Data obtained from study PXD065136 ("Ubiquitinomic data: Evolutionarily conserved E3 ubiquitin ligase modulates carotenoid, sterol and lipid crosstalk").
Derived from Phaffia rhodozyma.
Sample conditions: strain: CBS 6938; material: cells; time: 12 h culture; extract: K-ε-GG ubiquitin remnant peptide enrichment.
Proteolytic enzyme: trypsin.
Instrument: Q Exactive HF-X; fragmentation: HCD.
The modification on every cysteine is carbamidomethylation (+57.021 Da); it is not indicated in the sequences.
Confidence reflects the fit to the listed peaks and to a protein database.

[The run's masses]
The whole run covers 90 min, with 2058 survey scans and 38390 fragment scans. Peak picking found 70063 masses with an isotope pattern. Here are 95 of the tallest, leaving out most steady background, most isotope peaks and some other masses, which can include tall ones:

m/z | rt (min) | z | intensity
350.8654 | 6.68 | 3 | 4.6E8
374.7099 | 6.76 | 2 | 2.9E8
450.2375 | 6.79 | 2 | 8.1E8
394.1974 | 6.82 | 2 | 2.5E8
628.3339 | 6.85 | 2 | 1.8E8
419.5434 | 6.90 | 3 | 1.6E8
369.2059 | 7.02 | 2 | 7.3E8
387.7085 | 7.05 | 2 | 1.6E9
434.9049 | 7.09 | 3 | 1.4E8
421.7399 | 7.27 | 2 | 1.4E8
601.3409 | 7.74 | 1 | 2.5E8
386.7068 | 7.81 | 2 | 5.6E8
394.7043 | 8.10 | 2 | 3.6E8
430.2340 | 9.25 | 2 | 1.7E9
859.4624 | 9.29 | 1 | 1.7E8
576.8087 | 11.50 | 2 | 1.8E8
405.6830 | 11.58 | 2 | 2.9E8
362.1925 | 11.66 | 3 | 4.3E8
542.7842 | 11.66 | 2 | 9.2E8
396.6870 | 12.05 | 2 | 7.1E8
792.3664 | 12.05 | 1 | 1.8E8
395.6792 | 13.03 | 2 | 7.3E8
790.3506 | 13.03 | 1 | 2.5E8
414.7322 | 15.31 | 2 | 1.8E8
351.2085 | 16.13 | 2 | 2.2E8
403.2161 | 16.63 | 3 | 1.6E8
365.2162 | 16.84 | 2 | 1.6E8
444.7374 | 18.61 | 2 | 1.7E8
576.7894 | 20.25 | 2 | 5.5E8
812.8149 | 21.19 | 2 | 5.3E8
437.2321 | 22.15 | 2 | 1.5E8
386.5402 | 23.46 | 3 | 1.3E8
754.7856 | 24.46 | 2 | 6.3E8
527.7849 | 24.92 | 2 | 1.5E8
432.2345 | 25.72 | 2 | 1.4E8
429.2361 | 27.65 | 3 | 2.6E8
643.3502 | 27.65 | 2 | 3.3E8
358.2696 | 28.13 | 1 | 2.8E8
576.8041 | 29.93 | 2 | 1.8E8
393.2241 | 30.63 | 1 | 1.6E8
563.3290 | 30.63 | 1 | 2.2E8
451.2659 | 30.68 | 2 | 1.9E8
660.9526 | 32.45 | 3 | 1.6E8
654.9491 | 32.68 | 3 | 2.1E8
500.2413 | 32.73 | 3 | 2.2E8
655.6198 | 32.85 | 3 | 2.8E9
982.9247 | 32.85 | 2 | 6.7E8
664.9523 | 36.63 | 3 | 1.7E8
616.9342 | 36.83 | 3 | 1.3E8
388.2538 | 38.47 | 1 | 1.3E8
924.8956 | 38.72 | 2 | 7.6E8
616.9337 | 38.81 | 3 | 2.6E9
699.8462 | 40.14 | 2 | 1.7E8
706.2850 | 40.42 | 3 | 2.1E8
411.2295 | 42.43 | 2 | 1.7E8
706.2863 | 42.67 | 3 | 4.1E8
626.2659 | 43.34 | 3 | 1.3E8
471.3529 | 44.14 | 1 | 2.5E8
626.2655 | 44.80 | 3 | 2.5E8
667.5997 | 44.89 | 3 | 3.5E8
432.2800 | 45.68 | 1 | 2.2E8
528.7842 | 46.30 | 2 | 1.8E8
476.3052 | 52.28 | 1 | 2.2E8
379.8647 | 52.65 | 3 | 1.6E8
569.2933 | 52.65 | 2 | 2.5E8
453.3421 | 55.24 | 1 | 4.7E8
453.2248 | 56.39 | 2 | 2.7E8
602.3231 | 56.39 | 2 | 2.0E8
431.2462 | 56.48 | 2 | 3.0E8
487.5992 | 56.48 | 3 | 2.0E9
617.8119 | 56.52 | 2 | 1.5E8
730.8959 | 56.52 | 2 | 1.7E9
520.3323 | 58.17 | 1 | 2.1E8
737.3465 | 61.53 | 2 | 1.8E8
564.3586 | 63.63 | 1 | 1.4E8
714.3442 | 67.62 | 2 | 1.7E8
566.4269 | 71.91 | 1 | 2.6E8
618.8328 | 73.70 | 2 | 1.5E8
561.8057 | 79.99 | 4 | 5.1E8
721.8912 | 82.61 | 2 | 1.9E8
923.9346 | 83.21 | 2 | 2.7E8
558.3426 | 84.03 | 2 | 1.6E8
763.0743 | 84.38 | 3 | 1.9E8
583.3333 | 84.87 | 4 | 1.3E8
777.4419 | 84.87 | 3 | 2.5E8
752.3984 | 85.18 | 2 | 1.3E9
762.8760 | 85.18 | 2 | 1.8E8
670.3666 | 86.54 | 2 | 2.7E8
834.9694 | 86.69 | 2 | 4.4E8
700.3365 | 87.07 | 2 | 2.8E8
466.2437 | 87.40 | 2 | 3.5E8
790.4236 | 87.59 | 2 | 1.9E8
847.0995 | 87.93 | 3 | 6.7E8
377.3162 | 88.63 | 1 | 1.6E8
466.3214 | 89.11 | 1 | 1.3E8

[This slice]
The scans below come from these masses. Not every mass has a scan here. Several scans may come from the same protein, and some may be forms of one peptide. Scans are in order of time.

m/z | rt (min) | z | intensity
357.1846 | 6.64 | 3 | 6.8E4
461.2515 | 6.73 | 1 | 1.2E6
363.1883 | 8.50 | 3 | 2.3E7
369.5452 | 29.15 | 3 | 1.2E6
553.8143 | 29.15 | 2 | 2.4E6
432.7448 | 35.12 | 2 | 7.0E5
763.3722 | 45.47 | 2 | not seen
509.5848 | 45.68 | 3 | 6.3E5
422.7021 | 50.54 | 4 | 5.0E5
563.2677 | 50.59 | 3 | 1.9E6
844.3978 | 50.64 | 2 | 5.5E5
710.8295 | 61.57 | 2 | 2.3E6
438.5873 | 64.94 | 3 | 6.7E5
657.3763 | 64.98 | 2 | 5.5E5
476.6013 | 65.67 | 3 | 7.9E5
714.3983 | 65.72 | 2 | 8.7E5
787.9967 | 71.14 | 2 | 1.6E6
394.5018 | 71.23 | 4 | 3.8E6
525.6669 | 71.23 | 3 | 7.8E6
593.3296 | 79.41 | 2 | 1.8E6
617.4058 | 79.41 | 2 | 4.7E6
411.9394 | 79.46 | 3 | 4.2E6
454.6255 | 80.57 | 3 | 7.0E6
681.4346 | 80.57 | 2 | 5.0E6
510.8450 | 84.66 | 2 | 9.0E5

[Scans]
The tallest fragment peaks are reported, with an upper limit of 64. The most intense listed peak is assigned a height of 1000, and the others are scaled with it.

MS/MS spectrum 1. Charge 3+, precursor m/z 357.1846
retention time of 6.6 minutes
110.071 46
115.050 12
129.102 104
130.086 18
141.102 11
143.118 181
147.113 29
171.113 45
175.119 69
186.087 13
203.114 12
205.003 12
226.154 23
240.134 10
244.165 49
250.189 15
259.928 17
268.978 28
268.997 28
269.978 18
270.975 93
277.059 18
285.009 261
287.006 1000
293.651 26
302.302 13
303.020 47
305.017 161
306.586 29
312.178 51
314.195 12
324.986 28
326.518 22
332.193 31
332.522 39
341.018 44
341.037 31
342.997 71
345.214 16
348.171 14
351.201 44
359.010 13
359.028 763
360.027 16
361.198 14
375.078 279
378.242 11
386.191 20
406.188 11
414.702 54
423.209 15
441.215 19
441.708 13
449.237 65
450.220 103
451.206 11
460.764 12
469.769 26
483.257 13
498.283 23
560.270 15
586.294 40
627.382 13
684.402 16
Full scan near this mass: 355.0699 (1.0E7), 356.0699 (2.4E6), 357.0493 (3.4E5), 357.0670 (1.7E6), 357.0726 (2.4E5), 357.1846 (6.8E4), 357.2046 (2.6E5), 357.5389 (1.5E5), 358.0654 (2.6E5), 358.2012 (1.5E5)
Interpretation: GLAGGQHHHR
Estimated confidence: 99%
Also possible: n/a
Explained peaks:
110.07: immonium H
143.12: a2
171.11: b2
175.12: y1
293.65: y4++
312.18: y2
386.19: y6++
406.19: y7-NH3++
414.70: y7++
441.71: y8-NH3++
449.24: y3
450.22: y8++
586.29: y4

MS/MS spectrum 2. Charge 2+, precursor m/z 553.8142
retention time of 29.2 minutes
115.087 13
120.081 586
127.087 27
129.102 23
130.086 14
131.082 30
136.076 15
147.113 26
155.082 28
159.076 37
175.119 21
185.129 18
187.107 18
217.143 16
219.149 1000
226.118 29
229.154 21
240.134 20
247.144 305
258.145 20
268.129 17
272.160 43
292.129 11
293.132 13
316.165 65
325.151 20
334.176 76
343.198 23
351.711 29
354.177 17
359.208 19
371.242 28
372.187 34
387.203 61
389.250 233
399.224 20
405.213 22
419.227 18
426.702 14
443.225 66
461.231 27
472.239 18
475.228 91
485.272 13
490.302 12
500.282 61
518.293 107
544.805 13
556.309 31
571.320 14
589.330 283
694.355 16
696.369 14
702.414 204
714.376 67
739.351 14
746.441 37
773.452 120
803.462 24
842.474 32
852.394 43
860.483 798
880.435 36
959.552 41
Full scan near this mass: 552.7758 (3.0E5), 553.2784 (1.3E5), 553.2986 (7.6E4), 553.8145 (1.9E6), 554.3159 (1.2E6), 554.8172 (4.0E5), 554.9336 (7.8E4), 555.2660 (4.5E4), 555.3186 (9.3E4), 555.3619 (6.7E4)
Interpretation: FVSALAEK(+114.04)K
Estimated confidence: 99%
Also possible: n/a
Explained peaks:
120.08: immonium F
129.10: y1-H2O
130.09: y1-NH3
131.08: int SA-CO
147.11: y1
159.08: int SA
185.13: int AL
187.11: int VS
219.15: a2
240.13: int VSA-H2O
247.14: b2
258.15: int VSA
272.16: int SAL
316.17: b3-H2O
334.18: b3
343.20: y5-NH3++
351.71: y5++
354.18: int EK(+114.04)-H2O
371.24: y2-H2O
372.19: int EK(+114.04)
387.20: b4-H2O
389.25: y2
405.21: b4
443.23: int AEK(+114.04)
490.30: a5
500.28: b5-H2O
518.29: b5
544.81: p-H2O++
556.31: int LAEK(+114.04)
571.32: b6-H2O
589.33: b6
702.41: y5
773.45: y6
842.47: y7-H2O
860.48: y7
959.55: y8

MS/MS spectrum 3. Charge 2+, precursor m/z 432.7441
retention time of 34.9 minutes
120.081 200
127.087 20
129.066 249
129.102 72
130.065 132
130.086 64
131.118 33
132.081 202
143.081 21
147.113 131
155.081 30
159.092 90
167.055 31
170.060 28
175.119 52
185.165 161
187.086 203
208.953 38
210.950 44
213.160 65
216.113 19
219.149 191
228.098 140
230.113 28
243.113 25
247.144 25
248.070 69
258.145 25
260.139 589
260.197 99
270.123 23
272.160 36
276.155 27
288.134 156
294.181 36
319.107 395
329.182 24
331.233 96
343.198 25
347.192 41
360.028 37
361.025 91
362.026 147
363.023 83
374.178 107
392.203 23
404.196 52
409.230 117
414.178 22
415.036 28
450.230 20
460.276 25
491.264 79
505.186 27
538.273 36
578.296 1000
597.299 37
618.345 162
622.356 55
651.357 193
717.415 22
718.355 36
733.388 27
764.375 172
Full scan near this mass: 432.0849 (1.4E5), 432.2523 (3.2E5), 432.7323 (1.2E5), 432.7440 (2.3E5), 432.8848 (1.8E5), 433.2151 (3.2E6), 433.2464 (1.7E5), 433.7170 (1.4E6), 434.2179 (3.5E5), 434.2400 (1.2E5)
Compared with scan 2, this peptide measures about 242.14 Da lighter. Shared peaks include that scan's b2 and y1. Moved by the same mass: scan 2's y5 to 460.28 (y4 here), y7 to 618.35 (y6 here), y8 to 717.42 (y7 here).
Interpretation: FVSALAEK
Estimated confidence: 90%
Also possible: n/a
Explained peaks:
120.08: immonium F
129.10: y1-H2O
130.09: y1-NH3
147.11: y1
219.15: a2
247.14: b2
258.15: y2-H2O
276.16: y2
329.18: y3-H2O
347.19: y3
460.28: y4
618.35: y6
717.42: y7
Probable second peptide in the scan: TWSCAIK/2 at m/z 433.22, with y2 260.20, b2 288.13, y3 331.23, y4 491.26, y5 578.30, y6 764.38

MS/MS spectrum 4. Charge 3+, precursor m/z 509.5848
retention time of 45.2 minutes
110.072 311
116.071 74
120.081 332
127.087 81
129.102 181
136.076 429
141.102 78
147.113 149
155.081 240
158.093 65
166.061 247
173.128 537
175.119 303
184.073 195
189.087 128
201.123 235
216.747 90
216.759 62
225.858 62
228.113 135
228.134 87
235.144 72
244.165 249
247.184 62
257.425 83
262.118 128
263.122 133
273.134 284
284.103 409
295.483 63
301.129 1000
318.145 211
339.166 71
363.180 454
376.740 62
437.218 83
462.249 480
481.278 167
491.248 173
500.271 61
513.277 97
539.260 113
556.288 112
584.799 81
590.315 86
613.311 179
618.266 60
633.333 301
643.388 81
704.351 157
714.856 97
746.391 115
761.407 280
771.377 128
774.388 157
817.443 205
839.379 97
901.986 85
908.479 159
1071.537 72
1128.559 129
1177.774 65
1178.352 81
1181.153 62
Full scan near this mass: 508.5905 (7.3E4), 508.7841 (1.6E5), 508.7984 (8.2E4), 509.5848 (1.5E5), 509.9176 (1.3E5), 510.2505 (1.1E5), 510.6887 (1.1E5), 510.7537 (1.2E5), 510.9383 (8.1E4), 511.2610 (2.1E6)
Interpretation: YHPGYFGK(+114.04)VGMR at M+1
Estimated confidence: 99%
Also possible: n/a
Explained peaks:
110.07: immonium H
120.08: immonium F
127.09: int PG-CO
136.08: immonium Y
155.08: int PG
158.09: y1-NH3
175.12: y1
273.13: a2
301.13: b2
318.15: int PGY
363.18: y3
462.25: y4
613.31: y10++
618.27: b5
761.41: y6
908.48: y7
1071.54: y8
1128.56: y9

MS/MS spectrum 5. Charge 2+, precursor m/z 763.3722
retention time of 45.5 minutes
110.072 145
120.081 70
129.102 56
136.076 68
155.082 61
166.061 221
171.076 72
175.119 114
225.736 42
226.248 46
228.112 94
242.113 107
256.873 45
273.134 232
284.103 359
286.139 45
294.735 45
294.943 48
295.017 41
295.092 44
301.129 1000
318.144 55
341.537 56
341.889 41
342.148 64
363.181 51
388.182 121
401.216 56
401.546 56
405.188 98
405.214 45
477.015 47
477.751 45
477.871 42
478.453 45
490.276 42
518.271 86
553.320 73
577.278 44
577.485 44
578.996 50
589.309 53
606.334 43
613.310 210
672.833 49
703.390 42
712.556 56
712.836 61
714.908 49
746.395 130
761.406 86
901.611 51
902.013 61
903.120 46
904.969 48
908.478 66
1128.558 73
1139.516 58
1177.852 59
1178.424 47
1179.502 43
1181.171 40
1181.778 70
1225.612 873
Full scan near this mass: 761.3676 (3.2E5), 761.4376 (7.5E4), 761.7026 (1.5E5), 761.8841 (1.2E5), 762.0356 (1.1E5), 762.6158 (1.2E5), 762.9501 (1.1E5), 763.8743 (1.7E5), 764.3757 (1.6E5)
Interpretation: YHPGYFGK(+114.04)VGMR
Estimated confidence: 99%
Also possible: n/a
Explained peaks:
110.07: immonium H
120.08: immonium F
136.08: immonium Y
155.08: int PG
175.12: y1
273.13: a2
301.13: b2
318.14: int PGY
363.18: y3
613.31: y10++
761.41: y6
908.48: y7
1128.56: y9
1225.61: y10

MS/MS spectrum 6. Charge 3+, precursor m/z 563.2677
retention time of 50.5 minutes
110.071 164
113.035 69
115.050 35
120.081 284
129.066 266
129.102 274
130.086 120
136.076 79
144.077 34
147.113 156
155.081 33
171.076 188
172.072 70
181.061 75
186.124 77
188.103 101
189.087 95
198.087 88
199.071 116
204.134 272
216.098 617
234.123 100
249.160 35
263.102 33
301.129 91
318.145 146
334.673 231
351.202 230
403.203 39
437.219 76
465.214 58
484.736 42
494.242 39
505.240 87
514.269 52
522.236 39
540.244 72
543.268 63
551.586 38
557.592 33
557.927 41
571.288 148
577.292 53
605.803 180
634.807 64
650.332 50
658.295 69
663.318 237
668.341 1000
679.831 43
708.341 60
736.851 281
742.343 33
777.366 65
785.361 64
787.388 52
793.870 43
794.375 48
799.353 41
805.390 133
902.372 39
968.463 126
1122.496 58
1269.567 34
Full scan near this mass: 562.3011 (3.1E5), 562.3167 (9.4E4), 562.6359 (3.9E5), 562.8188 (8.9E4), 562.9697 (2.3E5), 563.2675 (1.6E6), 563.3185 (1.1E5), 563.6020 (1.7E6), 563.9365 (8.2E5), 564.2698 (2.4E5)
Interpretation: TNFDK(+114.04)YHPGYFGK
Estimated confidence: 99%
Also possible: n/a
Explained peaks:
110.07: immonium H
120.08: immonium F
129.10: y1-H2O
130.09: y1-NH3
136.08: immonium Y
147.11: y1
155.08: int PG
186.12: y2-H2O
188.10: a2
198.09: b2-H2O
199.07: b2-NH3
204.13: y2
216.10: b2
263.10: int FD
301.13: int YH
318.15: int PGY
334.67: y6++
351.20: y3
403.20: y7++
465.21: int PGYF
484.74: y8++
505.24: int FDK(+114.04)
514.27: y4
522.24: int PGYFG
543.27: int K(+114.04)YH
557.59: p-NH3+++
557.93: p-NH3+++ 13C
571.29: y5
605.80: y9++
658.30: int DK(+114.04)YH
663.32: y10++
668.34: y6
736.85: y11++
785.36: y12-NH3++
793.87: y12++
794.38: y12++ 13C
968.46: y8

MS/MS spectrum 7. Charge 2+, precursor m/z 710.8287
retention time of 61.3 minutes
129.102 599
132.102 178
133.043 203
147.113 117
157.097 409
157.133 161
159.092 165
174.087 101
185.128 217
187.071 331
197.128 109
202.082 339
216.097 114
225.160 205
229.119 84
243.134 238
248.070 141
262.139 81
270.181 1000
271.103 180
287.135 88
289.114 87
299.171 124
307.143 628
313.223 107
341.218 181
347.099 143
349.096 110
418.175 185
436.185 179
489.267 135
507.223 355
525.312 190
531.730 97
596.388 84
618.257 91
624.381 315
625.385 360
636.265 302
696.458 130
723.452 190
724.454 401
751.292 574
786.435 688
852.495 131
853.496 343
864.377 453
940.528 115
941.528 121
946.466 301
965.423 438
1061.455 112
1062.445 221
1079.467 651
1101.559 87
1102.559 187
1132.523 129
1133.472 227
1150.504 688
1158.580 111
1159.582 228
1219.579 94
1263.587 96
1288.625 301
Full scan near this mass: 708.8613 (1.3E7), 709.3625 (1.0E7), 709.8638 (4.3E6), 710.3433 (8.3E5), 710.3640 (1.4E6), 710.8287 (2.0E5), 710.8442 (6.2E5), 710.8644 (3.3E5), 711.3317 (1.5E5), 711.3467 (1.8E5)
Interpretation: NSSWCPTVNIDK
Estimated confidence: 99%
Also possible: n/a
Explained peaks:
129.10: y1-H2O
133.04: immonium C(cam)
147.11: y1
159.09: immonium W
174.09: a2
202.08: b2
262.14: y2
271.10: b3-H2O
289.11: b3
489.27: y4
786.44: y7
946.47: y8
1219.58: y10
Probable second peptide in the scan: GVIANTLDEAECK/2 at m/z 710.34, with b2 157.10, b3 270.18, y2 307.14, b4 341.22, y3 436.19, y4 507.22, y5 636.27, y6 751.29, y7 864.38, y8 965.42, y9 1079.47, y10 1150.50, y11 1263.59

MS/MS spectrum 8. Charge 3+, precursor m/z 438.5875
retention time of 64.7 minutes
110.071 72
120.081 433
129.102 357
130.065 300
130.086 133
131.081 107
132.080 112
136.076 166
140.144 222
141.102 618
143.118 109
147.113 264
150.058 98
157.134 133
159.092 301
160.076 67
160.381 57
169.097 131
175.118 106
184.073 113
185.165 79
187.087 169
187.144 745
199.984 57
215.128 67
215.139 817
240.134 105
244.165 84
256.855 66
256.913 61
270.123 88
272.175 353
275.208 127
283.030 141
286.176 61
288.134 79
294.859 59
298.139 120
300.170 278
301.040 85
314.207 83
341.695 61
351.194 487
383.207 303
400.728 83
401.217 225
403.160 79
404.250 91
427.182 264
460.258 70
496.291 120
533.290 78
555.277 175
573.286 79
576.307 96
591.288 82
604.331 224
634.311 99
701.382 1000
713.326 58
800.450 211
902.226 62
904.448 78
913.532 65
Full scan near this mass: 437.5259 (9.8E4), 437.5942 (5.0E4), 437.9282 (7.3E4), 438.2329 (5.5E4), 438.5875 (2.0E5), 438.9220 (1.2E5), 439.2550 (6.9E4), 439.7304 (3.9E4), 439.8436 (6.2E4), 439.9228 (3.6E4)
Interpretation: LWTLVPAEEKK
Estimated confidence: 99%
Also possible: n/a
Explained peaks:
129.10: y1-H2O
130.09: y1-NH3
147.11: y1
159.09: immonium W
272.18: a2
275.21: y2
298.14: int PAE
300.17: b2
314.21: int TLV
351.19: y6++
383.21: b3-H2O
400.73: y7++
401.22: b3
404.25: y3
427.18: int PAEE
496.29: b4-H2O
533.29: y4
555.28: int PAEEK
604.33: y5
701.38: y6
800.45: y7
913.53: y8

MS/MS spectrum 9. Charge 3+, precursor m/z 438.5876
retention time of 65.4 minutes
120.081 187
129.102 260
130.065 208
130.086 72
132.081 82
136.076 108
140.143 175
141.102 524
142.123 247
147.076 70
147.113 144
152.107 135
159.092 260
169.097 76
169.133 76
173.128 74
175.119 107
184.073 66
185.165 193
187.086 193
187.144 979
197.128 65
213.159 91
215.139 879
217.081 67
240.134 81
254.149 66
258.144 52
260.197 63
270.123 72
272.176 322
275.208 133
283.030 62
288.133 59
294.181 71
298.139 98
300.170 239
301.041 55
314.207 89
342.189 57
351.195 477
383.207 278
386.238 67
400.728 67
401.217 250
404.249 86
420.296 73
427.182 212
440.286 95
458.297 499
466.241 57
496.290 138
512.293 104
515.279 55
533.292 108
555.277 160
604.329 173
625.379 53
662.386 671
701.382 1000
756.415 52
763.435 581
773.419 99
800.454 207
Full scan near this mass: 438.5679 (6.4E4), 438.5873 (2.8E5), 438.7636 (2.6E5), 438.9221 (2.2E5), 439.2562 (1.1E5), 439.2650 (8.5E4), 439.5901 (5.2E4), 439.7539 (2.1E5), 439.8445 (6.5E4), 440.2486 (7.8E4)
Same precursor as scan 8. The peaks in common include that scan's y2, y3, y4, y5, y6, y6++, y7 and y7++.
Interpretation: LWTLVPAEEKK
Estimated confidence: 99%
Also possible: n/a
Explained peaks:
129.10: y1-H2O
130.09: y1-NH3
147.11: y1
159.09: immonium W
258.14: y4-H2O++
272.18: a2
275.21: y2
298.14: int PAE
300.17: b2
314.21: int TLV
342.19: y6-H2O++
351.20: y6++
383.21: b3-H2O
386.24: y3-H2O
400.73: y7++
401.22: b3
404.25: y3
427.18: int PAEE
496.29: b4-H2O
515.28: y4-H2O
533.29: y4
555.28: int PAEEK
604.33: y5
701.38: y6
800.45: y7

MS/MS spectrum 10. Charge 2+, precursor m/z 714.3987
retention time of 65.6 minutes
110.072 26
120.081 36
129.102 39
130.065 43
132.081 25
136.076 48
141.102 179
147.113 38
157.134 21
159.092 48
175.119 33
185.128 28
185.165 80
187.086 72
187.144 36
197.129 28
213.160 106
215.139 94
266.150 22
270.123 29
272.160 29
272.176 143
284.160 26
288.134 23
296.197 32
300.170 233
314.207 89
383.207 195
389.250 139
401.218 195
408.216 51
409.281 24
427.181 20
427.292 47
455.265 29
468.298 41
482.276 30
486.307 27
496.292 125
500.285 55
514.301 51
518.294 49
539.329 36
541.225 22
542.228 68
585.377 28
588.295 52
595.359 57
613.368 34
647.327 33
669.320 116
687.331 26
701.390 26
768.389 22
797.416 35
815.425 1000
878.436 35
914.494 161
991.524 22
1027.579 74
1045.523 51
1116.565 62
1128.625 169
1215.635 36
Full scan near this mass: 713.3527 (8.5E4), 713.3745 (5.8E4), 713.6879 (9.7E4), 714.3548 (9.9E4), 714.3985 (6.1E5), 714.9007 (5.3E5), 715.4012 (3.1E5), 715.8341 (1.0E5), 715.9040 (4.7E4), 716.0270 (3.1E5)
Against scan 9, this peptide measures about 114.04 Da heavier. The peaks in common include that scan's b2, b3 and y1. Moved by the same mass, divided by the ion's charge: that scan's y2 to 389.25, y3 to 518.29, y6 to 815.43, y6++ to 408.22, y7 to 914.49.
Interpretation: LWTLVPAEEK(+114.04)K
Estimated confidence: 99%
Also possible: n/a
Explained peaks:
129.10: y1-H2O
147.11: y1
159.09: immonium W
185.17: int LV-CO
187.14: int TL-CO
197.13: int VP
213.16: int LV
215.14: int TL
270.12: int WT-H2O
272.18: a2
288.13: int WT
296.20: int TLV-H2O
300.17: b2
314.21: int TLV
383.21: b3-H2O
389.25: y2
401.22: b3
408.22: y6++
427.18: int PAEE
486.31: a4
496.29: b4-H2O
500.29: y3-H2O
514.30: b4
518.29: y3
585.38: a5
595.36: b5-H2O
613.37: b5
669.32: int PAEEK(+114.04)
797.42: y6-H2O
815.43: y6
914.49: y7
1027.58: y8
1128.63: y9

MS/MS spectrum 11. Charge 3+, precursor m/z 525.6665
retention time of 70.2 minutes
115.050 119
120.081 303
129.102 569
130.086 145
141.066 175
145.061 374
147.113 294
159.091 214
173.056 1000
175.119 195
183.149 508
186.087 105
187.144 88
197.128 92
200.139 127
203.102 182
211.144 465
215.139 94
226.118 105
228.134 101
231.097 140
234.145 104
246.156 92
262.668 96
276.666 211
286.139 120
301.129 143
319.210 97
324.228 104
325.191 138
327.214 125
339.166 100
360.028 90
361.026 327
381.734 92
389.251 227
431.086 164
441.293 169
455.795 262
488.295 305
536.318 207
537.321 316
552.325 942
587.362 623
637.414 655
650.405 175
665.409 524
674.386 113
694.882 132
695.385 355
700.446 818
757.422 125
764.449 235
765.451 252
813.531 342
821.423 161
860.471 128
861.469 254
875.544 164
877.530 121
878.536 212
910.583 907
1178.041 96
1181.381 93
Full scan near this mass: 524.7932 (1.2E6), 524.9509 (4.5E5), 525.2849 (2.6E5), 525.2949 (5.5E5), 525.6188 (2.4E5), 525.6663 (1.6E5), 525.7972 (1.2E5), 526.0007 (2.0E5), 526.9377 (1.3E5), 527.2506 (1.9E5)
Interpretation: GRLPQIPLIVK(+114.04)AR
Estimated confidence: 99%
Also possible: n/a
Explained peaks:
175.12: y1
246.16: y2
276.67: b5++
324.23: int IPL
327.21: b3
381.73: b7++
455.80: y7++
488.30: y3
552.33: b5
587.36: y4
637.41: a6
665.41: b6
700.45: y5
813.53: y6
875.54: b8
910.58: y7

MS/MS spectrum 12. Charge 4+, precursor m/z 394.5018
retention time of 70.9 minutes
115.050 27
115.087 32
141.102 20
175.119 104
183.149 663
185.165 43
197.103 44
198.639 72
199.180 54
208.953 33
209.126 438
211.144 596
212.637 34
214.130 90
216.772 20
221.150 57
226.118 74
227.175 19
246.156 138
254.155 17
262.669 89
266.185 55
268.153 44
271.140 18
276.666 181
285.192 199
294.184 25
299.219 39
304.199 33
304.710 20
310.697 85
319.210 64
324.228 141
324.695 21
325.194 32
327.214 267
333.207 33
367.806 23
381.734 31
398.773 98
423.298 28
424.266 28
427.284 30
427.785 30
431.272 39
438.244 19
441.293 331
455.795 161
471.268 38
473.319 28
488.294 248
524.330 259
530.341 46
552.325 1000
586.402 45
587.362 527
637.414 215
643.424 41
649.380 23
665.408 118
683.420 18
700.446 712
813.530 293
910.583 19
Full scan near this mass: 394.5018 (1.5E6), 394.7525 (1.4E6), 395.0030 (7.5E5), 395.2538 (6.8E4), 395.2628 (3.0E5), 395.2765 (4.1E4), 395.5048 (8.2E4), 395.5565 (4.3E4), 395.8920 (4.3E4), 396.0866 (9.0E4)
The same neutral mass as scan 11, at another charge. Recurring here: scan 11's y1, y2, y3, y4, y5, y6, y7 and y7++.
Interpretation: GRLPQIPLIVK(+114.04)AR
Estimated confidence: 99%
Also possible: n/a
Explained peaks:
175.12: y1
183.15: int LP-CO
197.10: b2-NH3
199.18: int LI-CO
211.14: int LP
212.64: b4++
214.13: b2
226.12: int PQ
227.18: int LI
246.16: y2
268.15: b5-NH3++
276.67: b5++
294.18: y4++
299.22: a3
304.20: y7+++
324.23: int IPL
324.70: b6-NH3++
327.21: b3
333.21: b6++
381.73: b7++
423.30: int PLIV
424.27: b4
455.80: y7++
471.27: y3-NH3
488.29: y3
524.33: a5
552.33: b5
587.36: y4
637.41: a6
665.41: b6
683.42: y5-NH3
700.45: y5
813.53: y6
910.58: y7

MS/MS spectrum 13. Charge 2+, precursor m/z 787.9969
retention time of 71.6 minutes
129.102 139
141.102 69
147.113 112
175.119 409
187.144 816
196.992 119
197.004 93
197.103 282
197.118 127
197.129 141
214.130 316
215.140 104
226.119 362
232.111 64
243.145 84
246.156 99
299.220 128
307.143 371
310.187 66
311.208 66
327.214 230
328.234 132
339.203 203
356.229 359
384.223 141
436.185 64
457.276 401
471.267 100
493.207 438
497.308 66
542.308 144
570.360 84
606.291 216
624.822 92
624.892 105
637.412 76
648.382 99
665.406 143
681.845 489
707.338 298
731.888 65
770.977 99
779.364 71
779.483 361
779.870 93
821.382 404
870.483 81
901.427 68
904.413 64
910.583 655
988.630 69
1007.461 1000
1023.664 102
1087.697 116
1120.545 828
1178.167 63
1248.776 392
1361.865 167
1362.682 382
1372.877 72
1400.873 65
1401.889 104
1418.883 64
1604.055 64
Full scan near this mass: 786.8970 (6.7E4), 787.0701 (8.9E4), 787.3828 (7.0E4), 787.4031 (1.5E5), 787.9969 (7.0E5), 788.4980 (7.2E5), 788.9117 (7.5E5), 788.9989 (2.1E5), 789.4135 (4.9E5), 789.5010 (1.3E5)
Same neutral mass as scan 12, at another charge. Shared peaks include scan 12's b2, b3, b6, y1, y2 and y7.
Interpretation: GRLPQIPLIVK(+114.04)AR
Estimated confidence: 99%
Also possible: n/a
Explained peaks:
175.12: y1
197.10: b2-NH3
214.13: b2
246.16: y2
299.22: a3
310.19: b3-NH3
327.21: b3
339.20: int LPQ
471.27: y3-NH3
624.89: y10++
637.41: a6
648.38: b6-NH3
665.41: b6
779.48: p-NH3++
910.58: y7
988.63: b9
1023.66: y8
1087.70: b10
1248.78: y10
1361.87: y11
1372.88: a12
1400.87: b12

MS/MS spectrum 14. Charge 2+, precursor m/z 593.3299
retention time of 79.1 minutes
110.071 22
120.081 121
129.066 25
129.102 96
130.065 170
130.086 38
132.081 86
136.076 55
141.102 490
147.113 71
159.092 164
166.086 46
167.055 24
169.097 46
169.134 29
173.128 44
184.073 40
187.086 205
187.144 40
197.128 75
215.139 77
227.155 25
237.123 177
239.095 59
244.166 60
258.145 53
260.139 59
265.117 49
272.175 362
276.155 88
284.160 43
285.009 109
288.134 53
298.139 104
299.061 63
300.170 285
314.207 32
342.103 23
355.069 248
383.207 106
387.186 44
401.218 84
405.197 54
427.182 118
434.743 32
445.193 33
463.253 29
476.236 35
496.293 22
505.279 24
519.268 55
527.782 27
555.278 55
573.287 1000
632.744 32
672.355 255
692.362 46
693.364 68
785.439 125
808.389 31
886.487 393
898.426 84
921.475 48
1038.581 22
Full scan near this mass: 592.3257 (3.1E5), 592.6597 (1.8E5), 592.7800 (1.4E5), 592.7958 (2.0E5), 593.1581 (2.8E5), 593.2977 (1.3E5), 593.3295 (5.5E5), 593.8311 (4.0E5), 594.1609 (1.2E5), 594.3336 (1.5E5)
Against scan 8, the neutral mass is about 128.10 Da lighter. Recurring here: that scan's b2, b3 and y1. Shifted by that mass: that scan's y3 to 276.16 (y2 here), y4 to 405.20 (y3 here), y5 to 476.24 (y4 here), y6 to 573.29 (y5 here), y7 to 672.36 (y6 here).
Interpretation: LWTLVPAEEK
Estimated confidence: 99%
Also possible: n/a
Explained peaks:
129.10: y1-H2O
130.09: y1-NH3
141.10: int PA-CO
147.11: y1
159.09: immonium W
169.10: int PA
169.13: int VP-CO
187.14: int TL-CO
197.13: int VP
215.14: int TL
258.15: y2-H2O
260.14: int WT-CO
272.18: a2
276.16: y2
288.13: int WT
298.14: int PAE
300.17: b2
314.21: int TLV
383.21: b3-H2O
387.19: y3-H2O
401.22: b3
405.20: y3
427.18: int PAEE
434.74: y8-H2O++
476.24: y4
496.29: b4-H2O
527.78: y9-H2O++
555.28: y5-H2O
573.29: y5
672.36: y6
785.44: y7
886.49: y8

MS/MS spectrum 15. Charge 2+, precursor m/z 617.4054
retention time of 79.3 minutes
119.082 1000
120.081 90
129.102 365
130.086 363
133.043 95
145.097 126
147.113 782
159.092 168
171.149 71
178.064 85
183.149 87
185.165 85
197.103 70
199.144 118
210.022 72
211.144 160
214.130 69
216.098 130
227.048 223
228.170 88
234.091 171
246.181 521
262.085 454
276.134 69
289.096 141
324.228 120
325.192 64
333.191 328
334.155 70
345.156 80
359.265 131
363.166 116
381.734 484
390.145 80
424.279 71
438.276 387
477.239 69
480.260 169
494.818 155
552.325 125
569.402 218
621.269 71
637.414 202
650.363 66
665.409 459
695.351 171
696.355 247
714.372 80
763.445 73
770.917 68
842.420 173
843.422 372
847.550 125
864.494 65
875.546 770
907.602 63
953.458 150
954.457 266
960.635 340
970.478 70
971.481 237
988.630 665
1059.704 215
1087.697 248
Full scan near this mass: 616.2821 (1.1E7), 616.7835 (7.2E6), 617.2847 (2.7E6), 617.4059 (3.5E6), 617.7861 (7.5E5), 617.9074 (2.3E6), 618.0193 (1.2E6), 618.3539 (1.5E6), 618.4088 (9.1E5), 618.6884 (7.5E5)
Against scan 11, this peptide measures about 341.18 Da lighter. The peaks in common include that scan's b5, b6, b7++ and b8. Shifted by that mass: scan 11's y3 to 147.11 (y1 here), y4 to 246.18 (y2 here), y5 to 359.27 (y3 here), y7 to 569.40 (y5 here).
Interpretation: GRLPQIPLIVK
Estimated confidence: 99%
Also possible: n/a
Explained peaks:
129.10: y1-H2O
130.09: y1-NH3
147.11: y1
183.15: int LP-CO
197.10: b2-NH3
211.14: int LP
214.13: b2
228.17: y2-H2O
246.18: y2
324.23: int IPL
359.27: y3
381.73: b7++
438.28: b8++
494.82: b9++
552.33: b5
569.40: y5
637.41: a6
665.41: b6
847.55: a8
875.55: b8
907.60: y8
960.64: a9
988.63: b9
1059.70: a10
1087.70: b10
Probable second peptide in the scan: TCQFSQFWK/2 at m/z 616.28, with b2 262.09, y2 333.19, b3 390.15, y3 480.26, y5 695.35, y6 842.42, y7 970.48

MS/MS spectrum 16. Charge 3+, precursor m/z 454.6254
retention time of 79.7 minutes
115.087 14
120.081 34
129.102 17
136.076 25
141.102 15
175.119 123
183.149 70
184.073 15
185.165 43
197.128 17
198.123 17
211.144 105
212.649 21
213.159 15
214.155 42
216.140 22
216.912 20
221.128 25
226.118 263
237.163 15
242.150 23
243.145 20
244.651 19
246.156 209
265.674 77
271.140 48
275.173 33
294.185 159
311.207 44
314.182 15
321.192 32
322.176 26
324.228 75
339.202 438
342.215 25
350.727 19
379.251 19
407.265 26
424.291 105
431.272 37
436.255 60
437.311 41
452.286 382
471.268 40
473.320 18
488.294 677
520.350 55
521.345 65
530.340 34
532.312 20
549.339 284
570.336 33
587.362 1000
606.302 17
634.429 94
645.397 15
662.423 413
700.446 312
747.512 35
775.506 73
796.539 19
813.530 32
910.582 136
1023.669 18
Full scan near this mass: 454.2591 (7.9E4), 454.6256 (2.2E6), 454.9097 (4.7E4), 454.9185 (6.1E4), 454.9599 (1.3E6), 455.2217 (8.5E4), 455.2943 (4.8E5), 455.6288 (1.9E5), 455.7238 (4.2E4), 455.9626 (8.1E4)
Compared with scan 11, the neutral mass is about 213.12 Da lighter. Recurring here: scan 11's y1, y2, y3, y4, y5, y6 and y7. Shifted by that mass: that scan's b5 to 339.20 (b3 here), b6 to 452.29 (b4 here), b8 to 662.42 (b6 here).
Interpretation: LPQIPLIVK(+114.04)AR
Estimated confidence: 95%
Also possible: n/a
Explained peaks:
175.12: y1
183.15: a2
185.17: int IV-CO
198.12: int PQ-CO
211.14: b2
213.16: int IV
214.16: int QI-CO
226.12: int PQ
242.15: int QI
244.65: y3++
246.16: y2
294.19: y4++
311.21: a3
314.18: int K(+114.04)A
321.19: b3-H2O
322.18: b3-NH3
324.23: int IPL
339.20: b3
342.22: y5-NH3++
350.73: y5++
407.27: y6++
424.29: a4
436.26: int PQIP
437.31: int IPLI
452.29: b4
471.27: y3-NH3
488.29: y3
521.35: a5
532.31: b5-NH3
549.34: b5
570.34: y4-NH3
587.36: y4
634.43: a6
645.40: b6-NH3
662.42: b6
700.45: y5
747.51: a7
775.51: b7
813.53: y6
910.58: y7
1023.67: y8

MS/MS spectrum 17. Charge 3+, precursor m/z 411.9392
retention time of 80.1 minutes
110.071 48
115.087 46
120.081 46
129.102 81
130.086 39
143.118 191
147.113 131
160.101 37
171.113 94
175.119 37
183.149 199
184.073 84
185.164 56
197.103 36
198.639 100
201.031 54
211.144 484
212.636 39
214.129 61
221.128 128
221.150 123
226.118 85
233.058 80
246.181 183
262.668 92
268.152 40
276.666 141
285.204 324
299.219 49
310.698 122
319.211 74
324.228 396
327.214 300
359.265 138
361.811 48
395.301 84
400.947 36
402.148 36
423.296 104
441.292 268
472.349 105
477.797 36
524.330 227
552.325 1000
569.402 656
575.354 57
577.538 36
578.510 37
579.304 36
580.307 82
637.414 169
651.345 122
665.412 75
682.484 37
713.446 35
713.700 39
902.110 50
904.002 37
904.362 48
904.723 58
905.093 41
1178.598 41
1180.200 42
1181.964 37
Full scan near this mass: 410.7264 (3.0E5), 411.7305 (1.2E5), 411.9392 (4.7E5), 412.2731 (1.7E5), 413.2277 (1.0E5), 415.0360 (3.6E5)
The same neutral mass as scan 15, in a different charge state. Shared peaks include that scan's b2, b5, b6, y1, y2, y3 and y5.
Interpretation: GRLPQIPLIVK
Estimated confidence: 99%
Also possible: n/a
Explained peaks:
129.10: y1-H2O
130.09: y1-NH3
147.11: y1
183.15: int LP-CO
197.10: b2-NH3
211.14: int LP
212.64: b4++
214.13: b2
226.12: int PQ
246.18: y2
268.15: b5-NH3++
276.67: b5++
285.20: y5++
299.22: a3
324.23: int IPL
327.21: b3
359.27: y3
423.30: int PLIV
472.35: y4
524.33: a5
552.33: b5
569.40: y5
637.41: a6
665.41: b6
682.48: y6

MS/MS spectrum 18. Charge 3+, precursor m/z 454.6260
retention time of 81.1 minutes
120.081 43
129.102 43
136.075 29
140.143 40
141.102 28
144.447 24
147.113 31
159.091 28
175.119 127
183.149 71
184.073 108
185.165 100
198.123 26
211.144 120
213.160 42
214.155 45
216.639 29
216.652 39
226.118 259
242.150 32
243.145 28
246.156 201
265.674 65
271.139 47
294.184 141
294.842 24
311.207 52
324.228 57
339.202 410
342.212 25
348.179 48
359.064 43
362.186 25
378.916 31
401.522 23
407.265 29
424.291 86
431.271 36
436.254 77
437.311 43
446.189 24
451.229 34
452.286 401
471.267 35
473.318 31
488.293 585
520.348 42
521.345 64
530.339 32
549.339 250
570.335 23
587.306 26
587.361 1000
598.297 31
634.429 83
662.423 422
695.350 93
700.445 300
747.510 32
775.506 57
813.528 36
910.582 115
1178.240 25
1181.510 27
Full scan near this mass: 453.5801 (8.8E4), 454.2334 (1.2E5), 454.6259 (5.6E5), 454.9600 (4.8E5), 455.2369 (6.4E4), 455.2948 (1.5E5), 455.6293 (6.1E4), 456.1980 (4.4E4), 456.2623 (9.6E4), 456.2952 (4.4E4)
Same precursor as scan 16. The peaks in common include that scan's y2, y3, y4, y4++, y5, y6, y6++ and y7.
Interpretation: LPQIPLIVK(+114.04)AR
Estimated confidence: 98%
Also possible: n/a
Explained peaks:
175.12: y1
183.15: a2
185.17: int IV-CO
198.12: int PQ-CO
211.14: b2
213.16: int IV
214.16: int QI-CO
226.12: int PQ
242.15: int QI
246.16: y2
294.18: y4++
311.21: a3
324.23: int IPL
339.20: b3
342.21: y5-NH3++
407.27: y6++
424.29: a4
436.25: int PQIP
437.31: int IPLI
452.29: b4
471.27: y3-NH3
488.29: y3
521.35: a5
549.34: b5
570.34: y4-NH3
587.36: y4
634.43: a6
662.42: b6
700.45: y5
747.51: a7
775.51: b7
813.53: y6
910.58: y7

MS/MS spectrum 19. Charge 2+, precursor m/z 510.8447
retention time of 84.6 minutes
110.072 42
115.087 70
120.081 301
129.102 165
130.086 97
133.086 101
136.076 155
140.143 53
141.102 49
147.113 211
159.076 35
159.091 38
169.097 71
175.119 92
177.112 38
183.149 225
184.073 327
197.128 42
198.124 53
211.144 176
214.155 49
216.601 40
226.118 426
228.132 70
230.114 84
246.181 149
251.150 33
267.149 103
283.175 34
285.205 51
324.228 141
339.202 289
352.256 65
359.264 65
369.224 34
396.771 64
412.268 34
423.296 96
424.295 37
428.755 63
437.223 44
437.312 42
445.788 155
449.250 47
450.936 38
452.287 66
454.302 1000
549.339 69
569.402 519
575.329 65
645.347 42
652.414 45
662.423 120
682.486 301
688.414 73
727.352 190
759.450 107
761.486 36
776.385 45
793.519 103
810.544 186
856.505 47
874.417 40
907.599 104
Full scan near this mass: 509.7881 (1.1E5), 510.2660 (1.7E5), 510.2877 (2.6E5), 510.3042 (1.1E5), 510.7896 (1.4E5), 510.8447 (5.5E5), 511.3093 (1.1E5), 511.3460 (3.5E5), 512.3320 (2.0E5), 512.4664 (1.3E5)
Relative to scan 17, this peptide measures about 213.12 Da lighter. The peaks in common include scan 17's y1, y2, y3, y5, y5++ and y6. Shifted by that mass: that scan's b5 to 339.20 (b3 here), b6 to 452.29 (b4 here).
Interpretation: LPQIPLIVK
Estimated confidence: 99%
Also possible: n/a
Explained peaks:
129.10: y1-H2O
130.09: y1-NH3
147.11: y1
183.15: a2
198.12: int PQ-CO
211.14: b2
226.12: int PQ
246.18: y2
285.21: y5++
324.23: int IPL
339.20: b3
359.26: y3
423.30: int PLIV
424.30: a4
437.31: int IPLI
445.79: y8-NH3++
452.29: b4
454.30: y8++
549.34: b5
569.40: y5
662.42: b6
682.49: y6
793.52: y7-NH3
810.54: y7
907.60: y8

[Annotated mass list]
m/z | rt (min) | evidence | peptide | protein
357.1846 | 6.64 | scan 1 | GLAGGQHHHR | 60s ribosomal protein l28 (A0A0F7SY71)
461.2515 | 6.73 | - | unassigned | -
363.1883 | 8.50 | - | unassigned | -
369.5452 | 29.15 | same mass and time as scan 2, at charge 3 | FVSALAEK(+114.04)K | 60s ribosomal protein l28 (A0A0F7SY71)
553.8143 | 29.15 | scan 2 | FVSALAEK(+114.04)K | 60s ribosomal protein l28 (A0A0F7SY71)
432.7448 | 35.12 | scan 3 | FVSALAEK | 60s ribosomal protein l28 (A0A0F7SY71)
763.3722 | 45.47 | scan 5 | YHPGYFGK(+114.04)VGMR | 60s ribosomal protein l28 (A0A0F7SY71)
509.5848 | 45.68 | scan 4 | YHPGYFGK(+114.04)VGMR at M+1 | 60s ribosomal protein l28 (A0A0F7SY71)
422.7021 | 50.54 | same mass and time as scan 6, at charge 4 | TNFDK(+114.04)YHPGYFGK | 60s ribosomal protein l28 (A0A0F7SY71)
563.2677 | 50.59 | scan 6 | TNFDK(+114.04)YHPGYFGK | 60s ribosomal protein l28 (A0A0F7SY71)
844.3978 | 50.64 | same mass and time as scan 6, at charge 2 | TNFDK(+114.04)YHPGYFGK | 60s ribosomal protein l28 (A0A0F7SY71)
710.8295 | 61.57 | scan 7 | NSSWCPTVNIDK | 60s ribosomal protein l28 (A0A0F7SY71)
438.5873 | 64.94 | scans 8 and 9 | LWTLVPAEEKK | 60s ribosomal protein l28 (A0A0F7SY71)
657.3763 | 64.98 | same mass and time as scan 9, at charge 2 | LWTLVPAEEKK | 60s ribosomal protein l28 (A0A0F7SY71)
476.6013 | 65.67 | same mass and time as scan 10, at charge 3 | LWTLVPAEEK(+114.04)K | 60s ribosomal protein l28 (A0A0F7SY71)
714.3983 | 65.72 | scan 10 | LWTLVPAEEK(+114.04)K | 60s ribosomal protein l28 (A0A0F7SY71)
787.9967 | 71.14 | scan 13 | GRLPQIPLIVK(+114.04)AR | 60s ribosomal protein l28 (A0A0F7SY71)
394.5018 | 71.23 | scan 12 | GRLPQIPLIVK(+114.04)AR | 60s ribosomal protein l28 (A0A0F7SY71)
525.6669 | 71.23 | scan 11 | GRLPQIPLIVK(+114.04)AR | 60s ribosomal protein l28 (A0A0F7SY71)
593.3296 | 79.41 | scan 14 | LWTLVPAEEK | 60s ribosomal protein l28 (A0A0F7SY71)
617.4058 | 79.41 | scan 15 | GRLPQIPLIVK | 60s ribosomal protein l28 (A0A0F7SY71)
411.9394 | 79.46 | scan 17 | GRLPQIPLIVK | 60s ribosomal protein l28 (A0A0F7SY71)
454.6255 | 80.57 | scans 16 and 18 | LPQIPLIVK(+114.04)AR | 60s ribosomal protein l28 (A0A0F7SY71)
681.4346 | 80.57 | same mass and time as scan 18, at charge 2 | LPQIPLIVK(+114.04)AR | 60s ribosomal protein l28 (A0A0F7SY71)
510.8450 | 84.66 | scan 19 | LPQIPLIVK | 60s ribosomal protein l28 (A0A0F7SY71)

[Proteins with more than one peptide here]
- Scans 1, 2, 3, 4, 5, 6, 7, 8, 9, 10, 11, 12, 13, 14, 15, 16, 17, 18 and 19: 12 peptides of 60s ribosomal protein l28 (A0A0F7SY71, Phaffia rhodozyma). These scans cover residues 33-59, 66-88 and 115-136 of its 148 residues.